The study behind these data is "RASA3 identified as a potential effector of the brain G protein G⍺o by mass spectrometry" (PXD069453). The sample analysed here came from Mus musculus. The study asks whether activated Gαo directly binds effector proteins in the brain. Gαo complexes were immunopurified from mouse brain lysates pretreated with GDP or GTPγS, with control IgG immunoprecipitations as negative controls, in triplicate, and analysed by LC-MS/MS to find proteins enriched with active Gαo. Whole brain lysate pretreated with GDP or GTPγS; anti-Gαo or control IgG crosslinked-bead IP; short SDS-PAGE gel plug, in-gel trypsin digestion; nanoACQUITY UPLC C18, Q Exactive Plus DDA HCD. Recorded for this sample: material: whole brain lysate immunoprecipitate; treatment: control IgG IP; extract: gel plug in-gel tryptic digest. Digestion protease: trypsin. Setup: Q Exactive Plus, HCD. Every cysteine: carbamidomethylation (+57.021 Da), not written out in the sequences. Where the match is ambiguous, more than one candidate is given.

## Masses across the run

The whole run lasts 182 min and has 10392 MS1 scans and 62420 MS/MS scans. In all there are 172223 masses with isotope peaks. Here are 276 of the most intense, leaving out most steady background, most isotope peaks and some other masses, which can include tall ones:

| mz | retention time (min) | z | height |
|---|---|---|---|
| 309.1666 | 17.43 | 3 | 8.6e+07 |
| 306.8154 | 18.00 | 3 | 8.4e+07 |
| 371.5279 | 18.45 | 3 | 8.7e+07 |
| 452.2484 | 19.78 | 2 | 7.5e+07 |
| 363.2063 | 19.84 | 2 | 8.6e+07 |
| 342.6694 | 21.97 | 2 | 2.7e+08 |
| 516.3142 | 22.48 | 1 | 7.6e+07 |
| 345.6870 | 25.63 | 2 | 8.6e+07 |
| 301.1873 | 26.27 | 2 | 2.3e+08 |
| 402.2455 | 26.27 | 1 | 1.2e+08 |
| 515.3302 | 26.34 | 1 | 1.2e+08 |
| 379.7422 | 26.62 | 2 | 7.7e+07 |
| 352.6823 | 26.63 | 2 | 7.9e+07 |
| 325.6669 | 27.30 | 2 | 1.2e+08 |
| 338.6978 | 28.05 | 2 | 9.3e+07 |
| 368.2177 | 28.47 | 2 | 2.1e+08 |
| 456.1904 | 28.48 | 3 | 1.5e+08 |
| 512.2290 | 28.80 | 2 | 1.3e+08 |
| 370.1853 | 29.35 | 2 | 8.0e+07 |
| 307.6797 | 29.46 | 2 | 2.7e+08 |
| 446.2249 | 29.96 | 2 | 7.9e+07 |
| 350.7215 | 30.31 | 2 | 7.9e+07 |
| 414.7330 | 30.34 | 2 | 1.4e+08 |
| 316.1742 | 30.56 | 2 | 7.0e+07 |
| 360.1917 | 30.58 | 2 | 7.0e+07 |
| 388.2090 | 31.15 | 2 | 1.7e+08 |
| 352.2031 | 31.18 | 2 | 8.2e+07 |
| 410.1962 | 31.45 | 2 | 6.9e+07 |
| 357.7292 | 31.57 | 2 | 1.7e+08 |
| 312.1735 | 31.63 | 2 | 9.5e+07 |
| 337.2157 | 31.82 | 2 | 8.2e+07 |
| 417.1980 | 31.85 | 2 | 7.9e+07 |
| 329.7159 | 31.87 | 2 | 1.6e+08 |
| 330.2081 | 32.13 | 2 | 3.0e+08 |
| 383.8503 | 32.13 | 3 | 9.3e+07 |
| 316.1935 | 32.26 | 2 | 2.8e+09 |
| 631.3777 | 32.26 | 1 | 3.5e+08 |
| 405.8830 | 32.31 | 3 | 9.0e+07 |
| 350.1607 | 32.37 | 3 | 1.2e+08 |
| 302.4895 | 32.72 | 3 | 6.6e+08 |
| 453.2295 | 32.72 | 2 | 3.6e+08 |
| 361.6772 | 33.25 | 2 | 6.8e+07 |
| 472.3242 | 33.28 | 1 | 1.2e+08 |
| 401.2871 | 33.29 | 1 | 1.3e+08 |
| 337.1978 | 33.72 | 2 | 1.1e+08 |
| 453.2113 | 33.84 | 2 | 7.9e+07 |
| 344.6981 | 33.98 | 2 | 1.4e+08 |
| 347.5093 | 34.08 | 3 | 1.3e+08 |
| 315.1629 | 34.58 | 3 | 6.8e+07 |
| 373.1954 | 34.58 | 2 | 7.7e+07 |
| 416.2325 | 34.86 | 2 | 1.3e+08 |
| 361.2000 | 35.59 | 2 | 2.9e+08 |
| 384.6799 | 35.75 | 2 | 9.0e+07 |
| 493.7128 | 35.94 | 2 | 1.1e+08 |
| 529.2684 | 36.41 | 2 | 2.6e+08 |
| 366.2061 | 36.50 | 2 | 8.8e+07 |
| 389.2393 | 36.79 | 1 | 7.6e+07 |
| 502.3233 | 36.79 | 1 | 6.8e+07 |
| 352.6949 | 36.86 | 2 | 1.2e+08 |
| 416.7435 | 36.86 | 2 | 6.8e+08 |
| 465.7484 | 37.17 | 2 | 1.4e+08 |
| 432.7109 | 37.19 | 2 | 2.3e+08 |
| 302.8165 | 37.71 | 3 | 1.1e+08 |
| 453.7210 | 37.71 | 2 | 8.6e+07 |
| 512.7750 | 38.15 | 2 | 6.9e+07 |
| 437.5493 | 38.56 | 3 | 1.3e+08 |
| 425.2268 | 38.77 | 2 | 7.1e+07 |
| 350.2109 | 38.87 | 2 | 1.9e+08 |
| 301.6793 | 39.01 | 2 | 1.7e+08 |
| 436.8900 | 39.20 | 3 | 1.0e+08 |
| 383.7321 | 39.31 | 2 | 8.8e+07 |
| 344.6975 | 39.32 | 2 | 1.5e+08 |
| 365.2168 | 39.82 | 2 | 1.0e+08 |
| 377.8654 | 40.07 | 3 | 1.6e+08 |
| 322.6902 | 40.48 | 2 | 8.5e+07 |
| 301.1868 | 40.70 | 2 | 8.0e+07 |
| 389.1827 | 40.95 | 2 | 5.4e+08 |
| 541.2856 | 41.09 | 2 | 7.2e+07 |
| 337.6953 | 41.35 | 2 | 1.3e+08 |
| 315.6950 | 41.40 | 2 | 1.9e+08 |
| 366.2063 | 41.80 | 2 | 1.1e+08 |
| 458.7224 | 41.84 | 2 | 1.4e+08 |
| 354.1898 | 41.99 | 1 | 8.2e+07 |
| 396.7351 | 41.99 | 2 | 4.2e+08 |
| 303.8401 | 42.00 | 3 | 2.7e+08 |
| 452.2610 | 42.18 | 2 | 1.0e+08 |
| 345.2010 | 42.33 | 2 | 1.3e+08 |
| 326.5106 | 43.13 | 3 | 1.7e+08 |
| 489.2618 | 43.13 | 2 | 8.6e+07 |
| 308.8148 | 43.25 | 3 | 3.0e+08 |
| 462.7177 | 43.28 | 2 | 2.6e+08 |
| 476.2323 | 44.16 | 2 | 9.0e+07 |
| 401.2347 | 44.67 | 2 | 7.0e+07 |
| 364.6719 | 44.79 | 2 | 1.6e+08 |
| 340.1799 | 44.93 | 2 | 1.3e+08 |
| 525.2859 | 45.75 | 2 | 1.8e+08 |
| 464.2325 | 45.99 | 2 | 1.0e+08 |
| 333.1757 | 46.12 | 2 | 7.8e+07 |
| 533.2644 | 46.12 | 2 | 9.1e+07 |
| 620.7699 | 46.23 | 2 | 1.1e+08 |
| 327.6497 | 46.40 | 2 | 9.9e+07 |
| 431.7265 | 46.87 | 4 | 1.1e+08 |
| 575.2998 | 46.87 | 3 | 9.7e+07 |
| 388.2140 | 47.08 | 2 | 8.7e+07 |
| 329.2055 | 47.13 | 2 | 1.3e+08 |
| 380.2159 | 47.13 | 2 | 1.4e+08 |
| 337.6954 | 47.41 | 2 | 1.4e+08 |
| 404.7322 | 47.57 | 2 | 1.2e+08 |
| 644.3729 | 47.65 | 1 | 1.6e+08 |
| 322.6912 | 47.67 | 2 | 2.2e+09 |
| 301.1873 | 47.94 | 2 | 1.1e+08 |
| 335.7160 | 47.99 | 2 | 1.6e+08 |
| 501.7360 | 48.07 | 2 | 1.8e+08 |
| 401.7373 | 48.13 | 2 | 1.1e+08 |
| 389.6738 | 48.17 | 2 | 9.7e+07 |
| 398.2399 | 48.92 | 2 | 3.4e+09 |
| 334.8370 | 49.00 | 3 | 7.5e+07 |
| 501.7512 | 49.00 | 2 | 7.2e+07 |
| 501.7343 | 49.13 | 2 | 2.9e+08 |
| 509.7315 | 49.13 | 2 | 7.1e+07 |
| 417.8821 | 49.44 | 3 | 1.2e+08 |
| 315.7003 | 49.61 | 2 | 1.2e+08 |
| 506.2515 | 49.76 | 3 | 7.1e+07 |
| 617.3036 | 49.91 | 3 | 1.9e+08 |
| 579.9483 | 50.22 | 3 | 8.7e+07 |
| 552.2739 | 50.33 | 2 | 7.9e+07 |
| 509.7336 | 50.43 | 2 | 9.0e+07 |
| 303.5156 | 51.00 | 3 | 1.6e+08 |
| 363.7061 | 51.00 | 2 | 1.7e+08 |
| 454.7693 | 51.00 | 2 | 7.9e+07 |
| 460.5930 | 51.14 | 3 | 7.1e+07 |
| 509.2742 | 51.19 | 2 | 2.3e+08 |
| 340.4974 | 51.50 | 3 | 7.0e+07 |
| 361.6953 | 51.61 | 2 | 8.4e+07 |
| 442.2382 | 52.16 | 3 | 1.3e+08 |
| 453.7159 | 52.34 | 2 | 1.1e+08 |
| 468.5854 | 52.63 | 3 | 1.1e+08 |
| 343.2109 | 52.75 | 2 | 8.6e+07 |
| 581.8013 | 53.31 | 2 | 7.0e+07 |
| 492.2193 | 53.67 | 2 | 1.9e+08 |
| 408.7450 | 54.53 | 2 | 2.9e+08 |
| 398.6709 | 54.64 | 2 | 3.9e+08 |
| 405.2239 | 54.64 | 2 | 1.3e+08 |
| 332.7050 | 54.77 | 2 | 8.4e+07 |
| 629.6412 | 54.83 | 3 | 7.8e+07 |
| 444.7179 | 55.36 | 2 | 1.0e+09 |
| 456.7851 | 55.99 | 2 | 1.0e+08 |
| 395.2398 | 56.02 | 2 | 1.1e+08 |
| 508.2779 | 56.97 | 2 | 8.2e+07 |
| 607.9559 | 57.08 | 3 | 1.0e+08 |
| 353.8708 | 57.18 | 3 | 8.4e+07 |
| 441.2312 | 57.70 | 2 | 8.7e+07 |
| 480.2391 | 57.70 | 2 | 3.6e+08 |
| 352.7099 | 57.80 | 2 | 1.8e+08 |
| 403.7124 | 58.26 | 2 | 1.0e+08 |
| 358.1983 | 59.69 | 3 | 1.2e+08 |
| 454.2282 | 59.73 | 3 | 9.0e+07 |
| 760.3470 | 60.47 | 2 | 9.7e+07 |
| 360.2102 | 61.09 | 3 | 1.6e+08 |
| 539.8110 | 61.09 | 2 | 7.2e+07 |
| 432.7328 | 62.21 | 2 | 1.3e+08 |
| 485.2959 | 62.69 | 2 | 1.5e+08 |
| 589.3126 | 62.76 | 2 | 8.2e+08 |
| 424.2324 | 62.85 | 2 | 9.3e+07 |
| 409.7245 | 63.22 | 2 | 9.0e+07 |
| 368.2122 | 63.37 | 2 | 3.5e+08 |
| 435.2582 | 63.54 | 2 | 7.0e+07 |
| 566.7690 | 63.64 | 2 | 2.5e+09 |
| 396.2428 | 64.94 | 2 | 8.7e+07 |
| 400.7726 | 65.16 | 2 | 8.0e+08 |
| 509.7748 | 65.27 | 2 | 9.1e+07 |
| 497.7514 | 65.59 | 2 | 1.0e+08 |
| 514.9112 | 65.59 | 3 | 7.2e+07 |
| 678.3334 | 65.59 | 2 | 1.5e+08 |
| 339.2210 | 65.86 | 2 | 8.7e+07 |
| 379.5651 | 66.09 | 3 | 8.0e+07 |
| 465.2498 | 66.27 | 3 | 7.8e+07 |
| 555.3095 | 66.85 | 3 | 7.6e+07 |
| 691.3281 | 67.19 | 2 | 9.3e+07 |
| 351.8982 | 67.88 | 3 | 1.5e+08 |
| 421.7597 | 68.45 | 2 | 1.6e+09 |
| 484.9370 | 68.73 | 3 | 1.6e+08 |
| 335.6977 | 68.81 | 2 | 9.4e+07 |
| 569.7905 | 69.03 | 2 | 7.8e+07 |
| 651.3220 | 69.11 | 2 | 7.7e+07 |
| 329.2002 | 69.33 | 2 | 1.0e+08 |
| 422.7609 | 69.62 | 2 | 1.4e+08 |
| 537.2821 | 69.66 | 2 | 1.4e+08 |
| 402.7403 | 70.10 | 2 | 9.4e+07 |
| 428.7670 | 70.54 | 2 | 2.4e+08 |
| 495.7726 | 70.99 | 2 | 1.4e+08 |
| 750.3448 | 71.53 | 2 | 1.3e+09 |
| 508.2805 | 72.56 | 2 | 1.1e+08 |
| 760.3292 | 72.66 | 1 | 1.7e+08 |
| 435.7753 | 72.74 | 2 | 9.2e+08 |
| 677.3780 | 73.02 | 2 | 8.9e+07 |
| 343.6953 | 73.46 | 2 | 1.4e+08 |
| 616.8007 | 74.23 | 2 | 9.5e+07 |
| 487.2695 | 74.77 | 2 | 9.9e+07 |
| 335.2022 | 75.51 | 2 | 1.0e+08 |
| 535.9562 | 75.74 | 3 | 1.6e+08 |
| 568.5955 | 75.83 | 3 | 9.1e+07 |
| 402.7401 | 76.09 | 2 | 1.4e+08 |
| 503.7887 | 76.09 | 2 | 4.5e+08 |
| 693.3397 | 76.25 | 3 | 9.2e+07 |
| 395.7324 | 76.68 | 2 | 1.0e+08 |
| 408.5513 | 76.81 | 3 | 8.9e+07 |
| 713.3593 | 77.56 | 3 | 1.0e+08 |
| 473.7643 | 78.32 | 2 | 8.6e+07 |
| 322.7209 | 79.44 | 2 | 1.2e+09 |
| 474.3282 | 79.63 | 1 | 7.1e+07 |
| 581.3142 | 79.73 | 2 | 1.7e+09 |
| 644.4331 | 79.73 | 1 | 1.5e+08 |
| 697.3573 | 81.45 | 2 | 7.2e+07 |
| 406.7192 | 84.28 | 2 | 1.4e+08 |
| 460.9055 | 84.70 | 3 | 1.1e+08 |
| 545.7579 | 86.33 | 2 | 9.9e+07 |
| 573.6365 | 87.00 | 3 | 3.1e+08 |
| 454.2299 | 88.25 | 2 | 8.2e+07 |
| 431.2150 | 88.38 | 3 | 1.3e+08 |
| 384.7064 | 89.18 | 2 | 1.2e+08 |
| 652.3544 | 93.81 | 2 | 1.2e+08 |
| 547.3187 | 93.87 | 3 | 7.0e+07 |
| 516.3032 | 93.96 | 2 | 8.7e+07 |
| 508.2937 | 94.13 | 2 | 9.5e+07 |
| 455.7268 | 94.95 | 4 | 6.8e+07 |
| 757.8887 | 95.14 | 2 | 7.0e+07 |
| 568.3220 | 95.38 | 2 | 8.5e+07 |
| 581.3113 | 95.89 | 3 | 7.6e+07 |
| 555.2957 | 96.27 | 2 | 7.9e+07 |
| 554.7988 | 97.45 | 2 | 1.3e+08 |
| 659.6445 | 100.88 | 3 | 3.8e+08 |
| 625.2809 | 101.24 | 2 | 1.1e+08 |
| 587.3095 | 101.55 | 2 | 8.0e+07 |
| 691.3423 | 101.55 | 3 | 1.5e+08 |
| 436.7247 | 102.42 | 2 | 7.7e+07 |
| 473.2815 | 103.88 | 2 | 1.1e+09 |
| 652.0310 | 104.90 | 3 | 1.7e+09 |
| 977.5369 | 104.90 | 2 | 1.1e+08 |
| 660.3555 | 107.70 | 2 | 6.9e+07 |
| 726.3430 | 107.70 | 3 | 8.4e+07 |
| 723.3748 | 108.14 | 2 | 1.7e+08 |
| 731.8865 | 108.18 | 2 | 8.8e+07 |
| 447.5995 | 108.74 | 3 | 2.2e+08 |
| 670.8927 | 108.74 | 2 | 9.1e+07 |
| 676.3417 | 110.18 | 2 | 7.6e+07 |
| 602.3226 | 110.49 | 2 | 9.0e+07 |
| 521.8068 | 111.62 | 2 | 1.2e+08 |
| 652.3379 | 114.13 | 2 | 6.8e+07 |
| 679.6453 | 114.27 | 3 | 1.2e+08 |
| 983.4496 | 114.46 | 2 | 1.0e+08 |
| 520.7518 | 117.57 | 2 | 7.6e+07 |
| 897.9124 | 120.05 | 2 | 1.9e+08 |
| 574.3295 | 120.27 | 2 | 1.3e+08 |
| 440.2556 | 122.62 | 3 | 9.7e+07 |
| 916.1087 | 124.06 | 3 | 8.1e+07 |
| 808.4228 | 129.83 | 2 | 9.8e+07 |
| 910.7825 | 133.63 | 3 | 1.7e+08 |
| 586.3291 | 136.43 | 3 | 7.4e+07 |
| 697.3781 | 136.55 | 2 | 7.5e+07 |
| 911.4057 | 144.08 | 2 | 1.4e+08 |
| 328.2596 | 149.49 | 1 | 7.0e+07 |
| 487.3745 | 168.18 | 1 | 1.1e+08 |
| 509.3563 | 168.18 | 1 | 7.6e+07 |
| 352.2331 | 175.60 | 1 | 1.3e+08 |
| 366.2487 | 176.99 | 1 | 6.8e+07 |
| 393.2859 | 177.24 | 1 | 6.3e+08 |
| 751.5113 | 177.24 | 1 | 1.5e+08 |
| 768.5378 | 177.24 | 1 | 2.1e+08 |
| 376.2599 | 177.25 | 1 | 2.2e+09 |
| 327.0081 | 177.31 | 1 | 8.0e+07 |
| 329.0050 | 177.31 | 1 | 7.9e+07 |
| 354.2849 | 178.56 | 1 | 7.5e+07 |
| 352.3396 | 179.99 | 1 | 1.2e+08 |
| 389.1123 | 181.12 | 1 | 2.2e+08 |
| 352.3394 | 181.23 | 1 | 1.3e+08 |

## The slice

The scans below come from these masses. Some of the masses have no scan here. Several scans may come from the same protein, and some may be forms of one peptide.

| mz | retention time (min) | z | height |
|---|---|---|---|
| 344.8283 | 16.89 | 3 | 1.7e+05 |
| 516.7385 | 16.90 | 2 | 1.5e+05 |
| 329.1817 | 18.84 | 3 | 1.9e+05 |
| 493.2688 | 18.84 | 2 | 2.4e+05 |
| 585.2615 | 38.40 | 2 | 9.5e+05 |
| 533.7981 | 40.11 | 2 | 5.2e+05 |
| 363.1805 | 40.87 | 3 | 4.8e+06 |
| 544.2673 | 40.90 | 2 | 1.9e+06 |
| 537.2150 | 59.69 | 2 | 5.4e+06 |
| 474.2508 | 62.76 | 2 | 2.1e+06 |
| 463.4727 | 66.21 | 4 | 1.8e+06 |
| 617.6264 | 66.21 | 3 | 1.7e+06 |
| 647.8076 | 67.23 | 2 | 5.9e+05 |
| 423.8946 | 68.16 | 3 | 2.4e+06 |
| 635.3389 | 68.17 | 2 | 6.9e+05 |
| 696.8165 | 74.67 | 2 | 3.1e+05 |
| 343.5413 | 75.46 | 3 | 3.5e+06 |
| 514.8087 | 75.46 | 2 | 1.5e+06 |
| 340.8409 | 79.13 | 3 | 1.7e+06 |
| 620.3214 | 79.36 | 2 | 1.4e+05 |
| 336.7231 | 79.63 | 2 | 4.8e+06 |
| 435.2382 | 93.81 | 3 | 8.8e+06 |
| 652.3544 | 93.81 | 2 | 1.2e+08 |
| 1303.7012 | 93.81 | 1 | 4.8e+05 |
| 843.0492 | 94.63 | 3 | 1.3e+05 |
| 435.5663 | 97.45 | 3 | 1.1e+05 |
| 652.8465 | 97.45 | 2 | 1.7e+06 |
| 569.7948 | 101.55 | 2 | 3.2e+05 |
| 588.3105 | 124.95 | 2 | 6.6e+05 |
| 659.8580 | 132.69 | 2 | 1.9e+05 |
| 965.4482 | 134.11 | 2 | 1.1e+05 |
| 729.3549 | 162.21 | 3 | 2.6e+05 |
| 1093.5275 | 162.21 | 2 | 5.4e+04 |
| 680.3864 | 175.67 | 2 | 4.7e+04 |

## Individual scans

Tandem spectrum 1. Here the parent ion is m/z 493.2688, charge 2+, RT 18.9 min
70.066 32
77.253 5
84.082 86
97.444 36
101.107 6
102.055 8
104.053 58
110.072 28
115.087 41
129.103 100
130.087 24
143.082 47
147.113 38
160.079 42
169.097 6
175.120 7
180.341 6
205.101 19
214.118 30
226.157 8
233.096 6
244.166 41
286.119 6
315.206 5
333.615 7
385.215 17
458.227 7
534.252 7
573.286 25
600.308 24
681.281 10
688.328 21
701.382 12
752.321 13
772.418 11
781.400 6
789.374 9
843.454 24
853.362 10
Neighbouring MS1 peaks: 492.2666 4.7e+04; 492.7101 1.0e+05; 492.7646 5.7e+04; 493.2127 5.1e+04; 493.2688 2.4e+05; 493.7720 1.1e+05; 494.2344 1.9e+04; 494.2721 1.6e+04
Labelled peaks:
147.113  y1
244.166  y2
315.206  y3
573.286  y5
701.382  y6
772.418  y7
843.454  y8
143.082  b2
214.118  b3
129.103  y1-H2O
130.087  y1-NH3
226.157  y2-H2O
115.087  a2
458.227  AKEE internal
70.066  immonium P
84.082  immonium K-NH3
101.107  immonium K
102.055  immonium E
Interpretation: AAAAKEEAPK
Estimated confidence: 99%

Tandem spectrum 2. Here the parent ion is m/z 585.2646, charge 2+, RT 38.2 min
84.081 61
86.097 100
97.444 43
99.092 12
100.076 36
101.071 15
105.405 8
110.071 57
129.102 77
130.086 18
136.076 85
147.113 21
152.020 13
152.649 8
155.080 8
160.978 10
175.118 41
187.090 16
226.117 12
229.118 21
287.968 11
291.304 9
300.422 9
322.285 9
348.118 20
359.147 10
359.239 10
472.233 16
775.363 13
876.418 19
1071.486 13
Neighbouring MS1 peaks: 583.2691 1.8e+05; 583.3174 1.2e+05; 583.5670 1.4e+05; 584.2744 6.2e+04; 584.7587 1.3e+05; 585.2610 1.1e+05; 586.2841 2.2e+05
Labelled peaks: no assignments
Interpretation: none found

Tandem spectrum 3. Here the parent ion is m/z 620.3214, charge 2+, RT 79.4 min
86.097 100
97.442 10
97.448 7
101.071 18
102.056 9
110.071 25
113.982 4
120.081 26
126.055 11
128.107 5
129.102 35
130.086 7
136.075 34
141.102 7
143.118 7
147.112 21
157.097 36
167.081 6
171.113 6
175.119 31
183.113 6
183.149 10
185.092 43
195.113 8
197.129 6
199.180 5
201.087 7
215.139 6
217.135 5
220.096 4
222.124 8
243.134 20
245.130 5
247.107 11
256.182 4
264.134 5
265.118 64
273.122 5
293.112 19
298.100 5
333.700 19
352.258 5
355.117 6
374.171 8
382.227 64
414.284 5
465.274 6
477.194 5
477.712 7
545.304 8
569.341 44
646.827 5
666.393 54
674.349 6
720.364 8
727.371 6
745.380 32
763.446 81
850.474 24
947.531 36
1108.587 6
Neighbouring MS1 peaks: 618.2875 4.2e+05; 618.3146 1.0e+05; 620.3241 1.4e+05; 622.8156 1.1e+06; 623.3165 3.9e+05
Labelled peaks:
175.119  y1
569.341  y5
666.393  y6
333.700  y6²⁺
763.446  y7
382.227  y7²⁺
850.474  y8
947.531  y9
293.112  b2
477.194  b4
102.056  a1
265.118  a2
157.097  PS-CO internal
167.081  PS-H2O internal
185.092  PS internal
195.113  PP internal
86.097  immonium L/I
136.075  immonium Y
Interpretation: EYPSPPPSPLR
Estimated confidence: 99%

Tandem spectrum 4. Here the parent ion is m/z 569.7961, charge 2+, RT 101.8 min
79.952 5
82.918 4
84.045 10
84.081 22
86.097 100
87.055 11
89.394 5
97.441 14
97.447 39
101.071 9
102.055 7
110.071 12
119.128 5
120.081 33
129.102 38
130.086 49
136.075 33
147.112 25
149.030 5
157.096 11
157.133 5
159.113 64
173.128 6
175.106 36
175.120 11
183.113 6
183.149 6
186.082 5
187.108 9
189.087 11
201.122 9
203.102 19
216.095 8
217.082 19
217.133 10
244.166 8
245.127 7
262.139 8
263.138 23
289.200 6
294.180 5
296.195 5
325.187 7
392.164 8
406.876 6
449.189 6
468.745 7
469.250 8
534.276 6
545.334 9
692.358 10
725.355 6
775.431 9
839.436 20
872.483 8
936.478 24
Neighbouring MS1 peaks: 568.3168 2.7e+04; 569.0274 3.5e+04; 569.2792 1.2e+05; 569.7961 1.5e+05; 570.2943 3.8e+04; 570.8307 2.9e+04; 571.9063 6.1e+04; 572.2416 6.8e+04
Labelled peaks:
147.112  y1
262.139  y2
545.334  y5
692.358  y6
839.436  y7
936.478  y8
468.745  y8²⁺
203.102  b2
129.102  y1-H2O
130.086  y1-NH3
775.431  y7-CH4SO
872.483  y8-CH4SO
175.106  a2
392.164  PFM[+15.9949] internal
84.081  immonium K-NH3
86.097  immonium L/I
120.081  immonium F
469.250  y8²⁺ 13C
Interpretation: TTPFM[+15.9949]GIIDK
Estimated confidence: 99%

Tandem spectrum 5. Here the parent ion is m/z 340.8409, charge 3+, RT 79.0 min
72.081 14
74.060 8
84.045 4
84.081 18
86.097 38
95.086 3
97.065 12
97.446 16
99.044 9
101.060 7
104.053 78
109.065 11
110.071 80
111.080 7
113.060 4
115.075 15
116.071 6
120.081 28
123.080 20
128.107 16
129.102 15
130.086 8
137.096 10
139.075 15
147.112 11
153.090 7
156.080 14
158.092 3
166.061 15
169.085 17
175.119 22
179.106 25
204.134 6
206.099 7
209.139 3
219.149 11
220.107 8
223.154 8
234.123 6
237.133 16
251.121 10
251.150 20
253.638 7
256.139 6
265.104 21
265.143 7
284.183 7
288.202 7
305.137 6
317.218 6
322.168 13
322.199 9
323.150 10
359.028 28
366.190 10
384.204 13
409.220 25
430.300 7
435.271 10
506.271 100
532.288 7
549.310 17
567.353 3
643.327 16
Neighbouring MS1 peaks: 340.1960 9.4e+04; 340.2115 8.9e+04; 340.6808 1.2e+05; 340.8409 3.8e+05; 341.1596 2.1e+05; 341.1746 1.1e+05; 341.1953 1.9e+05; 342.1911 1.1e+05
Labelled peaks:
175.119  y1
409.220  y3
506.271  y4
253.638  y4²⁺
643.327  y5
322.168  y5²⁺
158.092  y1-NH3
251.121  a2
209.139  VH-CO internal
237.133  VH internal
384.204  FVH internal
72.081  immonium V
104.053  immonium M
110.071  immonium H
120.081  immonium F
Interpretation: MFVHPSFR
Estimated confidence: 95%

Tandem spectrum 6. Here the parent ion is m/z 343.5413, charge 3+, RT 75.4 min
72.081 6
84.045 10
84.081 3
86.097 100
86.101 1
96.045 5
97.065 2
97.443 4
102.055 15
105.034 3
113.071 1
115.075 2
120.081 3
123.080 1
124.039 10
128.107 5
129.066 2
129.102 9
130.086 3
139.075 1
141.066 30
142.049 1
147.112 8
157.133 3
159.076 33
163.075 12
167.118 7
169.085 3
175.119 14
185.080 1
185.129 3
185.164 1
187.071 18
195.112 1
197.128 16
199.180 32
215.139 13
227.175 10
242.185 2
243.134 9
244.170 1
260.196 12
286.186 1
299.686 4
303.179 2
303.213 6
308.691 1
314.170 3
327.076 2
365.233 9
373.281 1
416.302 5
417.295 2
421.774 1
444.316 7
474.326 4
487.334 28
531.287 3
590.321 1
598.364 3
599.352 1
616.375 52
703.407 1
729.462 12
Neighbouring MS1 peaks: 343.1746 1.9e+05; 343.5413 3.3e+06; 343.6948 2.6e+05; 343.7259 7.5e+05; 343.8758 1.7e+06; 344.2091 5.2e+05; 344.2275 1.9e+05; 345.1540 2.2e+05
Labelled peaks:
175.119  y1
303.213  y2
416.302  y3
487.334  y4
244.170  y4²⁺
616.375  y5
308.691  y5²⁺
729.462  y6
365.233  y6²⁺
421.774  y7²⁺
187.071  b2
286.186  y2-NH3
598.364  y5-H2O
599.352  y5-NH3
299.686  y5-H2O²⁺
159.076  a2
157.133  AI-CO internal
185.129  AI internal
199.180  LL-CO internal
215.139  EL-CO internal
227.175  LL internal
242.185  IK internal
243.134  EL internal
314.170  LEA internal
84.045  immonium E-H2O
84.081  immonium K-NH3
86.097  immonium L/I
102.055  immonium E
Interpretation: GELLEAIKR
Estimated confidence: 99%

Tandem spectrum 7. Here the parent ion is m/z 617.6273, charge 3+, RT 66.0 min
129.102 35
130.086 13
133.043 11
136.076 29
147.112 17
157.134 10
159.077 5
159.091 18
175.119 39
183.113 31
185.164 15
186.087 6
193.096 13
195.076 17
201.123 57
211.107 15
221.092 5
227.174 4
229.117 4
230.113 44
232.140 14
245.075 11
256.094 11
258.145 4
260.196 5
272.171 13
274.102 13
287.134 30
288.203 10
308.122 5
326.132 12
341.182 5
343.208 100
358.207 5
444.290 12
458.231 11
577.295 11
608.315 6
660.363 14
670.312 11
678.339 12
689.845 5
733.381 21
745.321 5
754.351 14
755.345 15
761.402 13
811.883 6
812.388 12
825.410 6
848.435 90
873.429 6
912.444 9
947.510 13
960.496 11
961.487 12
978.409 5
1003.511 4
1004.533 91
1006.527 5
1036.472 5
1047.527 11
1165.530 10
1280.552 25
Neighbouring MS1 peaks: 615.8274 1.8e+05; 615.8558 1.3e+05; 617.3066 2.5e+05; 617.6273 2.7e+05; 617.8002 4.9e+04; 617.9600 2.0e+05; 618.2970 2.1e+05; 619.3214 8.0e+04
Labelled peaks:
175.119  y1
343.208  y3
458.231  y4
287.134  y5²⁺
670.312  y6
608.315  y10²⁺
689.845  y11²⁺
811.883  y13²⁺
229.117  b2
211.107  b2-H2O
326.132  b3-H2O
201.123  a2
136.076  immonium Y
Interpretation: EVDEYKNFRPDDPAR
Estimated confidence: 99%

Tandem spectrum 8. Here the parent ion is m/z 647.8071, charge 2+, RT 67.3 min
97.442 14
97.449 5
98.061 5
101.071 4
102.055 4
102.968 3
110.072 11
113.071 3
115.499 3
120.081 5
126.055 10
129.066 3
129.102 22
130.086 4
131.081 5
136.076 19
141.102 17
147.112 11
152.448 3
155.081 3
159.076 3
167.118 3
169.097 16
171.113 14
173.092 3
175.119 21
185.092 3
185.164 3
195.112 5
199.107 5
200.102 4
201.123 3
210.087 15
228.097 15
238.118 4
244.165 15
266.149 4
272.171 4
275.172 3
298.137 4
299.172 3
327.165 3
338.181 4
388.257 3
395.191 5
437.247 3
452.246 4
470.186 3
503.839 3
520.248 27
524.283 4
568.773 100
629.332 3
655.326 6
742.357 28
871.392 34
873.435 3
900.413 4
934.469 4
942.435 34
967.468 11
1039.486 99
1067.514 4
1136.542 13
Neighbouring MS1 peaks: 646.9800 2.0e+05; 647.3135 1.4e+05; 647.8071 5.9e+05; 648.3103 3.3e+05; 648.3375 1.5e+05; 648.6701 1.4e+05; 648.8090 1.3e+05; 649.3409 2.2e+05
Labelled peaks:
175.119  y1
338.181  y2
437.247  y3
524.283  y4
655.326  y5
742.357  y6
871.392  y7
942.435  y8
1039.486  y9
520.248  y9²⁺
1136.542  y10
568.773  y10²⁺
159.076  b2
238.118  b3-H2O
131.081  a2
141.102  PA-CO internal
167.118  PP-CO internal
169.097  PA internal
185.092  SP internal
195.112  PP internal
266.149  PPA internal
395.191  PPAE internal
102.055  immonium E
136.076  immonium Y
Interpretation: ASPPAESMSVYR
Estimated confidence: 99%

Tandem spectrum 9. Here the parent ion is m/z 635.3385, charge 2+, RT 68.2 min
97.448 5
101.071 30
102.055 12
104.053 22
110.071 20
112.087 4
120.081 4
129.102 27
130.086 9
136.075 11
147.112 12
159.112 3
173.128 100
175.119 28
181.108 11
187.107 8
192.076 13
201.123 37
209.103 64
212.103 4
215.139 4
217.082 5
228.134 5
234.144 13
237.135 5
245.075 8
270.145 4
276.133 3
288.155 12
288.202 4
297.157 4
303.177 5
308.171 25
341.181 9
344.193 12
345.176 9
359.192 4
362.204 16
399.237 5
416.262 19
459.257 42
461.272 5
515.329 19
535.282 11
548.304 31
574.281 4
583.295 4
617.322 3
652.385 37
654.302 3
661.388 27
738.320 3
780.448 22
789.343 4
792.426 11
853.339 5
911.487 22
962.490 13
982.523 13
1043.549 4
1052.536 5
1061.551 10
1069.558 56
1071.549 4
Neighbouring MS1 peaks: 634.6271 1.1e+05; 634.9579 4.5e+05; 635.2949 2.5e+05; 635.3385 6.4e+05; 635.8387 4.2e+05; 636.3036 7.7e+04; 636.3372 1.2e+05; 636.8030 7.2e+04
Labelled peaks:
175.119  y1
303.177  y2
416.262  y3
515.329  y4
652.385  y5
780.448  y6
911.487  y7
982.523  y8
1069.558  y9
535.282  y9²⁺
201.123  b2
288.155  b3
359.192  b4
399.237  y3-NH3
1052.536  y9-NH3
270.145  b3-H2O
341.181  b4-H2O
738.320  b7-NH3
173.128  a2
159.112  VS-CO internal
187.107  VS internal
237.135  HV internal
101.071  immonium Q
104.053  immonium M
110.071  immonium H
112.087  immonium R-NH3
Interpretation: TVSAMQHVLQR
Estimated confidence: 99%

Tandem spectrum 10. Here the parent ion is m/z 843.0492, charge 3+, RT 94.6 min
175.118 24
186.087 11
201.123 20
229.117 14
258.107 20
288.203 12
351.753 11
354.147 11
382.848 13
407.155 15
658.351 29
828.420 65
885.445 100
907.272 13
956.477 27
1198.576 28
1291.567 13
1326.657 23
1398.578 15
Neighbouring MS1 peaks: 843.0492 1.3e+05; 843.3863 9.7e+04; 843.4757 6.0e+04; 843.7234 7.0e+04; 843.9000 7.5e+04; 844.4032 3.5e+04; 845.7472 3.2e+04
Labelled peaks:
175.118  y1
288.203  y2
828.420  y7
885.445  y8
956.477  y9
1198.576  y12
1326.657  y13
229.117  b2
201.123  a2
186.087  QG internal
258.107  QE internal
Interpretation: DLQEQMEQAQQGGQAGPGQEELR
Estimated confidence: 90%

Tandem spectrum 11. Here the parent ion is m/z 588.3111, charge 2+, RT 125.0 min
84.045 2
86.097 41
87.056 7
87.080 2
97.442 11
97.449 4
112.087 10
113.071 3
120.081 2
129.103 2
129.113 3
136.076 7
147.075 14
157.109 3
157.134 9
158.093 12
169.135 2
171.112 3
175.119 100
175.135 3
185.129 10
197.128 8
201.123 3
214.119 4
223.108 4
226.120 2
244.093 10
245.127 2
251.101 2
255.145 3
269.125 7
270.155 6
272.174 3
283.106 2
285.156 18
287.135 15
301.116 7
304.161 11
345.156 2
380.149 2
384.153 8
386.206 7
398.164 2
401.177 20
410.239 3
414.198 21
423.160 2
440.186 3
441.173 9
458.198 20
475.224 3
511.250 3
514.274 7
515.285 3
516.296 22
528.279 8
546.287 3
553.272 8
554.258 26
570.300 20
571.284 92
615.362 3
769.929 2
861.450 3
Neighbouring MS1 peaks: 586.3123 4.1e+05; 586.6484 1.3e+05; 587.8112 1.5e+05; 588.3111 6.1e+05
Labelled peaks: no assignments
Interpretation: not identified

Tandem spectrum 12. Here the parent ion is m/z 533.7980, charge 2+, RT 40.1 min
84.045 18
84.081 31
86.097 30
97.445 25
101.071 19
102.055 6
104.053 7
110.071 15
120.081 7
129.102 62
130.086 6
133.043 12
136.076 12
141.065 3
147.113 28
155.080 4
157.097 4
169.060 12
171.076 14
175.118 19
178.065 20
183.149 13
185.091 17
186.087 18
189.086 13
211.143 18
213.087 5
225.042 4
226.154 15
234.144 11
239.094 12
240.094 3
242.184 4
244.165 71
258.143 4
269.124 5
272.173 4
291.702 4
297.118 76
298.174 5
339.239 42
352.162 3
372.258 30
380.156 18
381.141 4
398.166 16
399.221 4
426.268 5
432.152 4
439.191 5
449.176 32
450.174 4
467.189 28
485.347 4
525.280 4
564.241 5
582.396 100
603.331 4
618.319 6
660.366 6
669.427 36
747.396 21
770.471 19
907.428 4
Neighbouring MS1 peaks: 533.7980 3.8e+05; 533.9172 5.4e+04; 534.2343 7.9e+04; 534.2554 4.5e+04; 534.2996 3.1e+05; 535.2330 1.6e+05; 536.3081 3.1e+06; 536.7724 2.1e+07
Labelled peaks:
147.113  y1
244.165  y2
372.258  y3
485.347  y4
582.396  y5
291.702  y5²⁺
669.427  y6
770.471  y7
169.060  b2
297.118  b3
398.166  b4
129.102  y1-H2O
130.086  y1-NH3
226.154  y2-H2O
380.156  b4-H2O
381.141  b4-NH3
467.189  b5-H2O
564.241  b6-H2O
84.045  a1
141.065  a2
269.124  a3
525.280  precursor-NH3²⁺
157.097  SP-CO internal
171.076  TS-H2O internal
183.149  PI-CO internal
185.091  SP internal
186.087  GQ internal
189.086  TS internal
211.143  PI internal
242.184  IK internal
298.174  SPI internal
339.239  PIK internal
399.221  TSPI internal
426.268  SPIK internal
84.081  immonium K-NH3
86.097  immonium L/I
101.071  immonium Q
Interpretation: [-17.0265]-QGQTSPIKPK
Estimated confidence: 99%

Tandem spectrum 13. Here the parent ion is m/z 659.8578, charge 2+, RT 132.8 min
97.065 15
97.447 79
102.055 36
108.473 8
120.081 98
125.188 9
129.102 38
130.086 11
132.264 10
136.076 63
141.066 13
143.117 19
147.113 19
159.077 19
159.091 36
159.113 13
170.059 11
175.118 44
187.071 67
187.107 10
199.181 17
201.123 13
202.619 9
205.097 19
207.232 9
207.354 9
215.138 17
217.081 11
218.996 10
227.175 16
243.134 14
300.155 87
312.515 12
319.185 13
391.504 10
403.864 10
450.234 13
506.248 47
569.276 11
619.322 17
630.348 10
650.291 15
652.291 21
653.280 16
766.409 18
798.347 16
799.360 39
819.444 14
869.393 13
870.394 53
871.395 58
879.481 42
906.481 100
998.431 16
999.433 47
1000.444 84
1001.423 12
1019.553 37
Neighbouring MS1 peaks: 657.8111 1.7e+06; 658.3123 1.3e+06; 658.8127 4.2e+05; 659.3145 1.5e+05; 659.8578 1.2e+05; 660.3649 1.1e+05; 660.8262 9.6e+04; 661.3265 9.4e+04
Labelled peaks:
147.113  y1
506.248  y4
619.322  y5
819.444  y7
906.481  y8
1019.553  y9
187.071  b2
300.155  b3
129.102  y1-H2O
130.086  y1-NH3
159.077  a2
102.055  immonium E
Interpretation: GELLSSLLTEEK
Estimated confidence: 99%

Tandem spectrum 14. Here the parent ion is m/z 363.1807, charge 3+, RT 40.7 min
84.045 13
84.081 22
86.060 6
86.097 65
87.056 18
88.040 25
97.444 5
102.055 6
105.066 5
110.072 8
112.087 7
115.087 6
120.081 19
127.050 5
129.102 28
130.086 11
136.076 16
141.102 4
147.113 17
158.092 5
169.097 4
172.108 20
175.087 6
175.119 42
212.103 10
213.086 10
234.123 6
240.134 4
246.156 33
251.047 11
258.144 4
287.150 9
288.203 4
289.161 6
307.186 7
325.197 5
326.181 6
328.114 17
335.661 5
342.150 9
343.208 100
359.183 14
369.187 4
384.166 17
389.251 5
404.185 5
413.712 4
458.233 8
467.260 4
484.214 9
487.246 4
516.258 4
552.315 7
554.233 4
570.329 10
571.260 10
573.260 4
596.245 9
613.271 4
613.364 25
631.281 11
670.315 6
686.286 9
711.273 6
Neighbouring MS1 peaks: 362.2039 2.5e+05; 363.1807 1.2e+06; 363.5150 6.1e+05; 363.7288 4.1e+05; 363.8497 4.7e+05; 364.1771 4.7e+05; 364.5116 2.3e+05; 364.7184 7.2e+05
Against scan 7, the neutral mass is about 763.34 Da lighter. Shared peaks include that scan's y1, y3, y4 and y6.
Labelled peaks:
175.119  y1
246.156  y2
343.208  y3
172.108  y3²⁺
458.233  y4
573.260  y5
670.315  y6
335.661  y6²⁺
413.712  y7²⁺
487.246  y8²⁺
158.092  y1-NH3
325.197  y3-H2O
326.181  y3-NH3
613.271  b5-NH3
87.056  a1
234.123  a2
328.114  PDD internal
369.187  RPD internal
484.214  RPDD internal
516.258  FRPD internal
88.040  immonium D
112.087  immonium R-NH3
120.081  immonium F
Interpretation: NFRPDDPAR
Estimated confidence: 99%

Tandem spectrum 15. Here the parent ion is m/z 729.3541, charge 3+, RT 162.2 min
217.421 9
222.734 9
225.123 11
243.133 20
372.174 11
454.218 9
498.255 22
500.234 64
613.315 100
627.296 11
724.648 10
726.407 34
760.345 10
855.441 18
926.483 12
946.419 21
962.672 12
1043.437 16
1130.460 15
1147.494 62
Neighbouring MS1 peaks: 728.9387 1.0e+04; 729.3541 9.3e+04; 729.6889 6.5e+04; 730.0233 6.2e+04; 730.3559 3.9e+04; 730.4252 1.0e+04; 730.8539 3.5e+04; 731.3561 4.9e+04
Labelled peaks:
498.255  y4
627.296  y5
946.419  y8
1147.494  y10
243.133  b2
372.174  b3
500.234  b4
613.315  b5
726.407  b6
855.441  b7
926.483  b8
1043.437  y9-NH3
1130.460  y10-NH3
225.123  b2-H2O
Interpretation: [+42.0106]-VTEQLIEAISNGDFESYTK
Estimated confidence: 90%

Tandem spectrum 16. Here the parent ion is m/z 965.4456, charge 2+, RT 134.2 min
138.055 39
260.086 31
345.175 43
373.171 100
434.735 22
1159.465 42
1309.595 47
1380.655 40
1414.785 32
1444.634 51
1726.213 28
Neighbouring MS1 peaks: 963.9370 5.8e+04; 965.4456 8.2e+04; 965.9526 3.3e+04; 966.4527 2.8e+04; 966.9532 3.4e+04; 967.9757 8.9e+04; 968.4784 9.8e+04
Labelled peaks:
1159.465  y9
1444.634  y12
260.086  b3
373.171  b4
1309.595  y11-CH4SO
345.175  a4
Interpretation: DSGIIATLTNYSENM[+15.9949]ER
Estimated confidence: 90%

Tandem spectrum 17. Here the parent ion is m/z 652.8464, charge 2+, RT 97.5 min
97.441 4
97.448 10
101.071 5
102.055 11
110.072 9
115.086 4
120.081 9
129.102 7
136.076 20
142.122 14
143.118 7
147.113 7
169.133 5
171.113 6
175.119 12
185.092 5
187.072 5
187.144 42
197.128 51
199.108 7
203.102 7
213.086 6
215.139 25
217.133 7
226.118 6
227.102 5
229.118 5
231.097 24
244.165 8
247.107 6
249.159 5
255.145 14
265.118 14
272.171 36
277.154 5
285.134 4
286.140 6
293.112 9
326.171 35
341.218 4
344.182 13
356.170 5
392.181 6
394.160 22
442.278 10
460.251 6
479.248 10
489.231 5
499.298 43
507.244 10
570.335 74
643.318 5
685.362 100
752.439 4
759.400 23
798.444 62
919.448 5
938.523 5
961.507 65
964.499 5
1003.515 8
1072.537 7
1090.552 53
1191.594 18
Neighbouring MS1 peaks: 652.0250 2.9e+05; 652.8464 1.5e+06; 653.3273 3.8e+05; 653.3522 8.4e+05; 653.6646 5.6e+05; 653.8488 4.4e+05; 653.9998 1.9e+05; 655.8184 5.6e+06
Labelled peaks:
175.119  y1
272.171  y2
442.278  y4
499.298  y5
570.335  y6
685.362  y7
798.444  y8
961.507  y9
1090.552  y10
1191.594  y11
215.139  b2
344.182  b3
507.244  b4
255.145  y2-NH3
1072.537  y10-H2O
197.128  b2-H2O
326.171  b3-H2O
489.231  b4-H2O
187.144  a2
479.248  a4
143.118  GI-CO internal
171.113  GI internal
187.072  DA internal
203.102  TQ[+0.9840]-CO internal
213.086  TQ[+0.9840]-H2O internal
229.118  LD internal
231.097  TQ[+0.9840] internal
249.159  YL-CO internal
265.118  Q[+0.9840]Y-CO internal
277.154  YL internal
293.112  Q[+0.9840]Y internal
392.181  YLD internal
394.160  TQ[+0.9840]Y internal
136.076  immonium Y
Interpretation: ITQ[+0.9840]YLDAGGIPR
Estimated confidence: 99%

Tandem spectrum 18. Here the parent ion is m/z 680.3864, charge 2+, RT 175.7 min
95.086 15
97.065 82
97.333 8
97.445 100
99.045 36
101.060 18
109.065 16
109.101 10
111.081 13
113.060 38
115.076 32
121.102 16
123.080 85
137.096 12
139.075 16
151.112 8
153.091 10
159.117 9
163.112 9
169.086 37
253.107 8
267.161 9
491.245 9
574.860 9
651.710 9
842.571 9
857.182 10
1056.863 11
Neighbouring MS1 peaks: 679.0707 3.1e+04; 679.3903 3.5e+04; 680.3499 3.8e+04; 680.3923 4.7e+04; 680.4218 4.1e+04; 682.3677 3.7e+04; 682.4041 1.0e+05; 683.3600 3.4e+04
Labelled peaks: no assignments
Interpretation: not identified

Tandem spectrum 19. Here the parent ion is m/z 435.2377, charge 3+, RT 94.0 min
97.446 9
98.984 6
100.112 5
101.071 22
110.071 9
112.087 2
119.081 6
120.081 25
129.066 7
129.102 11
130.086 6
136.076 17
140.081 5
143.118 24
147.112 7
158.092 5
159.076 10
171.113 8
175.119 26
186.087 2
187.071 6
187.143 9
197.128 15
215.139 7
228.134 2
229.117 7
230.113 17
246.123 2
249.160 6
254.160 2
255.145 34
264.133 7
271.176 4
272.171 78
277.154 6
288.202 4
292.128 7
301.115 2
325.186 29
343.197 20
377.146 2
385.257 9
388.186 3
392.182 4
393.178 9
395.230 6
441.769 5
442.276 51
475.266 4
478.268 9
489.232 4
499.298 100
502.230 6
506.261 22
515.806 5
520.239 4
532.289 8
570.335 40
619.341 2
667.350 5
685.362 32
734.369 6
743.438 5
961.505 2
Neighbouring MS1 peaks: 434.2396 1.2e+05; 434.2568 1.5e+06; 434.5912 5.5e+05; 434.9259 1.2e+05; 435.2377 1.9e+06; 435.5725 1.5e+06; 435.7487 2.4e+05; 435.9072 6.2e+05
Against scan 17, the neutral mass is about 0.99 Da lighter. The peaks in common include scan 17's b2, y1, y2, y4, y5, y6, y7 and y9. Shifted by that mass: scan 17's b3 to 343.197, b4 to 506.261.
Labelled peaks:
175.119  y1
272.171  y2
385.257  y3
442.276  y4
499.298  y5
570.335  y6
685.362  y7
961.505  y9
215.139  b2
343.197  b3
506.261  b4
619.341  b5
734.369  b6
158.092  y1-NH3
254.160  y2-H2O
255.145  y2-NH3
667.350  y7-H2O
197.128  b2-H2O
325.186  b3-H2O
489.232  b4-NH3
187.143  a2
478.268  a4
129.066  AG internal
143.118  GI-CO internal
159.076  DA-CO internal
171.113  GI internal
186.087  AGG internal
187.071  DA internal
228.134  GGI internal
229.117  LD internal
230.113  TQ internal
249.160  YL-CO internal
264.133  QY-CO internal
277.154  YL internal
292.128  QY internal
301.115  DAGG internal
392.182  YLD internal
393.178  TQY internal
520.239  QYLD internal
101.071  immonium Q
112.087  immonium R-NH3
136.076  immonium Y
Interpretation: ITQYLDAGGIPR
Estimated confidence: 99%

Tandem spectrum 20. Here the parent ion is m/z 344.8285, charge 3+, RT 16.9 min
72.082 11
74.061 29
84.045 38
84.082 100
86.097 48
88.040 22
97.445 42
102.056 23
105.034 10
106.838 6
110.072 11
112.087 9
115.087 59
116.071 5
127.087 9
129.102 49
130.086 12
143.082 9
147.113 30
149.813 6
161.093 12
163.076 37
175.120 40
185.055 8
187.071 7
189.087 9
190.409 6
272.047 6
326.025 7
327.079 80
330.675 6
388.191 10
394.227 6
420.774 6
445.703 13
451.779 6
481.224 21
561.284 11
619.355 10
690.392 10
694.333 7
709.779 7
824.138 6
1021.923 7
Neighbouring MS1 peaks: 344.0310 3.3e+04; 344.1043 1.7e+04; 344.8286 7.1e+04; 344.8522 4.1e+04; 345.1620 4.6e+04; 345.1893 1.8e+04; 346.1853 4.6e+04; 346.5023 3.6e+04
Labelled peaks:
175.120  y1
330.675  y5²⁺
388.191  y6²⁺
445.703  y7²⁺
481.224  y8²⁺
143.082  b2
115.087  a2
84.045  immonium E-H2O
88.040  immonium D
102.056  immonium E
112.087  immonium R-NH3
Interpretation: AADDAERER
Estimated confidence: 99%

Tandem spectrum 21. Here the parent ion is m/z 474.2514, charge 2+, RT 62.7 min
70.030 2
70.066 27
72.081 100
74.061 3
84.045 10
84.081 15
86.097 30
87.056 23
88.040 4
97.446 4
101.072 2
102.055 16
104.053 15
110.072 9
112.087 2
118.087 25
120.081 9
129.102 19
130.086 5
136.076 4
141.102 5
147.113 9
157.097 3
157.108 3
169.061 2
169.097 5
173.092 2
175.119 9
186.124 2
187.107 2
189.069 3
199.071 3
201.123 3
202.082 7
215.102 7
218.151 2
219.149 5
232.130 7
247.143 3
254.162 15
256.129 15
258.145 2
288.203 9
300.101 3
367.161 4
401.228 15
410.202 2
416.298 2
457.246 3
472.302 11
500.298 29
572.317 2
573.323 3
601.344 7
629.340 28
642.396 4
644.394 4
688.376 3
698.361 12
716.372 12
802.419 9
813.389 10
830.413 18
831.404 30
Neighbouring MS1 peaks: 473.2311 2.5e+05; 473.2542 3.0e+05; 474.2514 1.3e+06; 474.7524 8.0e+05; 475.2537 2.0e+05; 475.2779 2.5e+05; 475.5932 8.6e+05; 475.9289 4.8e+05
Labelled peaks:
118.087  y1
232.130  y2
254.162  b2
401.228  b3
500.298  b4
629.340  b5
716.372  b6
830.413  b7
215.102  y2-NH3
698.361  b6-H2O
813.389  b7-NH3
472.302  a4
601.344  a5
688.376  a6
802.419  a7
202.082  SN internal
219.149  FV-CO internal
247.143  FV internal
70.066  immonium P
72.081  immonium V
84.045  immonium E-H2O
87.056  immonium N
102.055  immonium E
112.087  immonium R-NH3
120.081  immonium F
Interpretation: RPFVESNV
Estimated confidence: 99%

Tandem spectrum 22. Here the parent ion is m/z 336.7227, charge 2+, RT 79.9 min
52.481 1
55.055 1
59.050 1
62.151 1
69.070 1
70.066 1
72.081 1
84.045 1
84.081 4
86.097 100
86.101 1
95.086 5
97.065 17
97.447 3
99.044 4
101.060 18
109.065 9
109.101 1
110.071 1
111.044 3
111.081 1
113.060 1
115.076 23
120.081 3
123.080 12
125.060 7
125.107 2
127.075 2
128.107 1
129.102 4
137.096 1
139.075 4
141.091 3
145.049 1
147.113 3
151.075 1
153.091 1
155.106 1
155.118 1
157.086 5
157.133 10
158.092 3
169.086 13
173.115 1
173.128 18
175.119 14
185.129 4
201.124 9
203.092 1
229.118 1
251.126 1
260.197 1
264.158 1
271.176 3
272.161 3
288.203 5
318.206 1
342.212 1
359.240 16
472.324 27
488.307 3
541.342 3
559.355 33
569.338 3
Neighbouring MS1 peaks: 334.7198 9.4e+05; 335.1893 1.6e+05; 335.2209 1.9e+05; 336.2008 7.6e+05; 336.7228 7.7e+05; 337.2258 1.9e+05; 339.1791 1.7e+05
Labelled peaks: no assignments
Interpretation: no confident match

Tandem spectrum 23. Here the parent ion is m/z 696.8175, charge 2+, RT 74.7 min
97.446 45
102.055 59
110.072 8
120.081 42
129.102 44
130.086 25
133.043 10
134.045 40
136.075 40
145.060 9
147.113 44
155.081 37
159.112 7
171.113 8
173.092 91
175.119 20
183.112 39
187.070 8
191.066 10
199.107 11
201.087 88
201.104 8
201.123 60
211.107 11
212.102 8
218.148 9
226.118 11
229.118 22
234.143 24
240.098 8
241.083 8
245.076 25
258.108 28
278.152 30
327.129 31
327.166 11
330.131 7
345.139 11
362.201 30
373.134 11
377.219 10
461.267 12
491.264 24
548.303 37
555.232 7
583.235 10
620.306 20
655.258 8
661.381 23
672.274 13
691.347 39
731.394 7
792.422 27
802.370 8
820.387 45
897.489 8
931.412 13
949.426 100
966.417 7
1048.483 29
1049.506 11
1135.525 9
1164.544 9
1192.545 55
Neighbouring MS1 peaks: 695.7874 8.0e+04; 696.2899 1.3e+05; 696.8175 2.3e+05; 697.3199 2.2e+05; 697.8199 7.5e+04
Labelled peaks:
147.113  y1
278.152  y2
377.219  y3
491.264  y4
620.306  y5
691.347  y6
820.387  y7
949.426  y8
1048.483  y9
1135.525  y10
1192.545  y11
201.087  b2
258.108  b3
345.139  b4
129.102  y1-H2O
130.086  y1-NH3
802.370  y7-H2O
931.412  y8-H2O
240.098  b3-H2O
327.129  b4-H2O
555.232  b6-H2O
173.092  a2
145.060  GS internal
187.070  EG internal
330.131  EEA internal
102.055  immonium E
Interpretation: AEGSVEEAENVMK
Estimated confidence: 99%
Likely interfering peptide: EVDEQMLSVQSK, 2+, precursor 696.84. Ions: b2 229.118, y2 234.143, y3 362.201, y4 461.267, y5 548.303, y7 792.422

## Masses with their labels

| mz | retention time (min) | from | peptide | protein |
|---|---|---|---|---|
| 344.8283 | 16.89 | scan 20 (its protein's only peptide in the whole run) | AADDAERER | Csnk1d (rests on one peptide) |
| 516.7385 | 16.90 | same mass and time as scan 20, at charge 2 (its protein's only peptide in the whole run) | AADDAERER | Csnk1d (rests on one peptide) |
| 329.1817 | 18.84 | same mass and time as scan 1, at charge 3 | AAAAKEEAPK | Basp1 |
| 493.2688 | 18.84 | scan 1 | AAAAKEEAPK | Basp1 |
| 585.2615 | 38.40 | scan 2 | not assigned | - |
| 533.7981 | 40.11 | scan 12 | [-17.0265]-QGQTSPIKPK | Tanc2 |
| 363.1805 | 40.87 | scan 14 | NFRPDDPAR | Dnm1 |
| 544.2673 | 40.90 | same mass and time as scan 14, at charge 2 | NFRPDDPAR | Dnm1 |
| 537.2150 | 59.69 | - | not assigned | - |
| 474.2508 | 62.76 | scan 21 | RPFVESNV | Tanc2 |
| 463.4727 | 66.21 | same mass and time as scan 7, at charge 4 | EVDEYKNFRPDDPAR | Dnm1 |
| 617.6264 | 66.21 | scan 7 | EVDEYKNFRPDDPAR | Dnm1 |
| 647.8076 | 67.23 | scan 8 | ASPPAESMSVYR | Tanc2 |
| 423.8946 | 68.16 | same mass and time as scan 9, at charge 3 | TVSAMQHVLQR | Pdxk |
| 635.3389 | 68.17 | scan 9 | TVSAMQHVLQR | Pdxk |
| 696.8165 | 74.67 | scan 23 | AEGSVEEAENVMK | Syne1 |
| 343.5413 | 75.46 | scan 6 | GELLEAIKR | Sod2 |
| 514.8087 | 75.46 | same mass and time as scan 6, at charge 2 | GELLEAIKR | Sod2 |
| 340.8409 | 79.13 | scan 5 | MFVHPSFR | Tanc2 |
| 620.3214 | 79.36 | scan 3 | EYPSPPPSPLR | Tanc2 |
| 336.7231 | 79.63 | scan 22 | not assigned | - |
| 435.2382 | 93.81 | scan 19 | ITQYLDAGGIPR | Camk2a |
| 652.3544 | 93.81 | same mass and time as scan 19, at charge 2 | ITQYLDAGGIPR | Camk2a |
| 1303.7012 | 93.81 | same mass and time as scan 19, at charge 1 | ITQYLDAGGIPR | Camk2a |
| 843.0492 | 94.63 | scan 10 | DLQEQMEQAQQGGQAGPGQEELR | Syne1 |
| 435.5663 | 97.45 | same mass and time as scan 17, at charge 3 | ITQ[+0.9840]YLDAGGIPR | Camk2a |
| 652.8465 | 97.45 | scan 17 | ITQ[+0.9840]YLDAGGIPR | Camk2a |
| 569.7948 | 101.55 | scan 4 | TTPFM[+15.9949]GIIDK | Tanc2 |
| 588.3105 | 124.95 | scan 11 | not assigned | - |
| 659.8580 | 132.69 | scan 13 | GELLSSLLTEEK | Syne1 |
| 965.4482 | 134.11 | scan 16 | DSGIIATLTNYSENM[+15.9949]ER | Tanc2 |
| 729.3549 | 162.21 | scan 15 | [+42.0106]-VTEQLIEAISNGDFESYTK | Camk2a |
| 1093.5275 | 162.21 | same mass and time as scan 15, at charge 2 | [+42.0106]-VTEQLIEAISNGDFESYTK | Camk2a |
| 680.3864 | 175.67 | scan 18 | not assigned | - |

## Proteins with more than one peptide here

- Scans 3, 4, 5, 8, 12, 16 and 21: 7 peptides of Protein TANC2 (Tanc2, A2A690). These scans cover residues 178-194, 761-768, 1531-1541, 1548-1559, 1846-1855 and 1977-1994 of its 1994 residues.
- Scans 7 and 14: 2 peptides of Dynamin-1 (Dnm1, P39053). These scans cover residues 310-324 of its 867 residues.
- Scans 10, 13 and 23: 3 peptides of Nesprin-1 (Syne1, Q6ZWR6). These scans cover residues 573-585, 1291-1313 and 3126-3137 of its 8799 residues.
- Scans 15, 17 and 19: 2 peptides of Calcium/calmodulin-dependent protein kinase type II subunit alpha (Camk2a, P11798). These scans cover residues 353-371 and 434-445 of its 478 residues.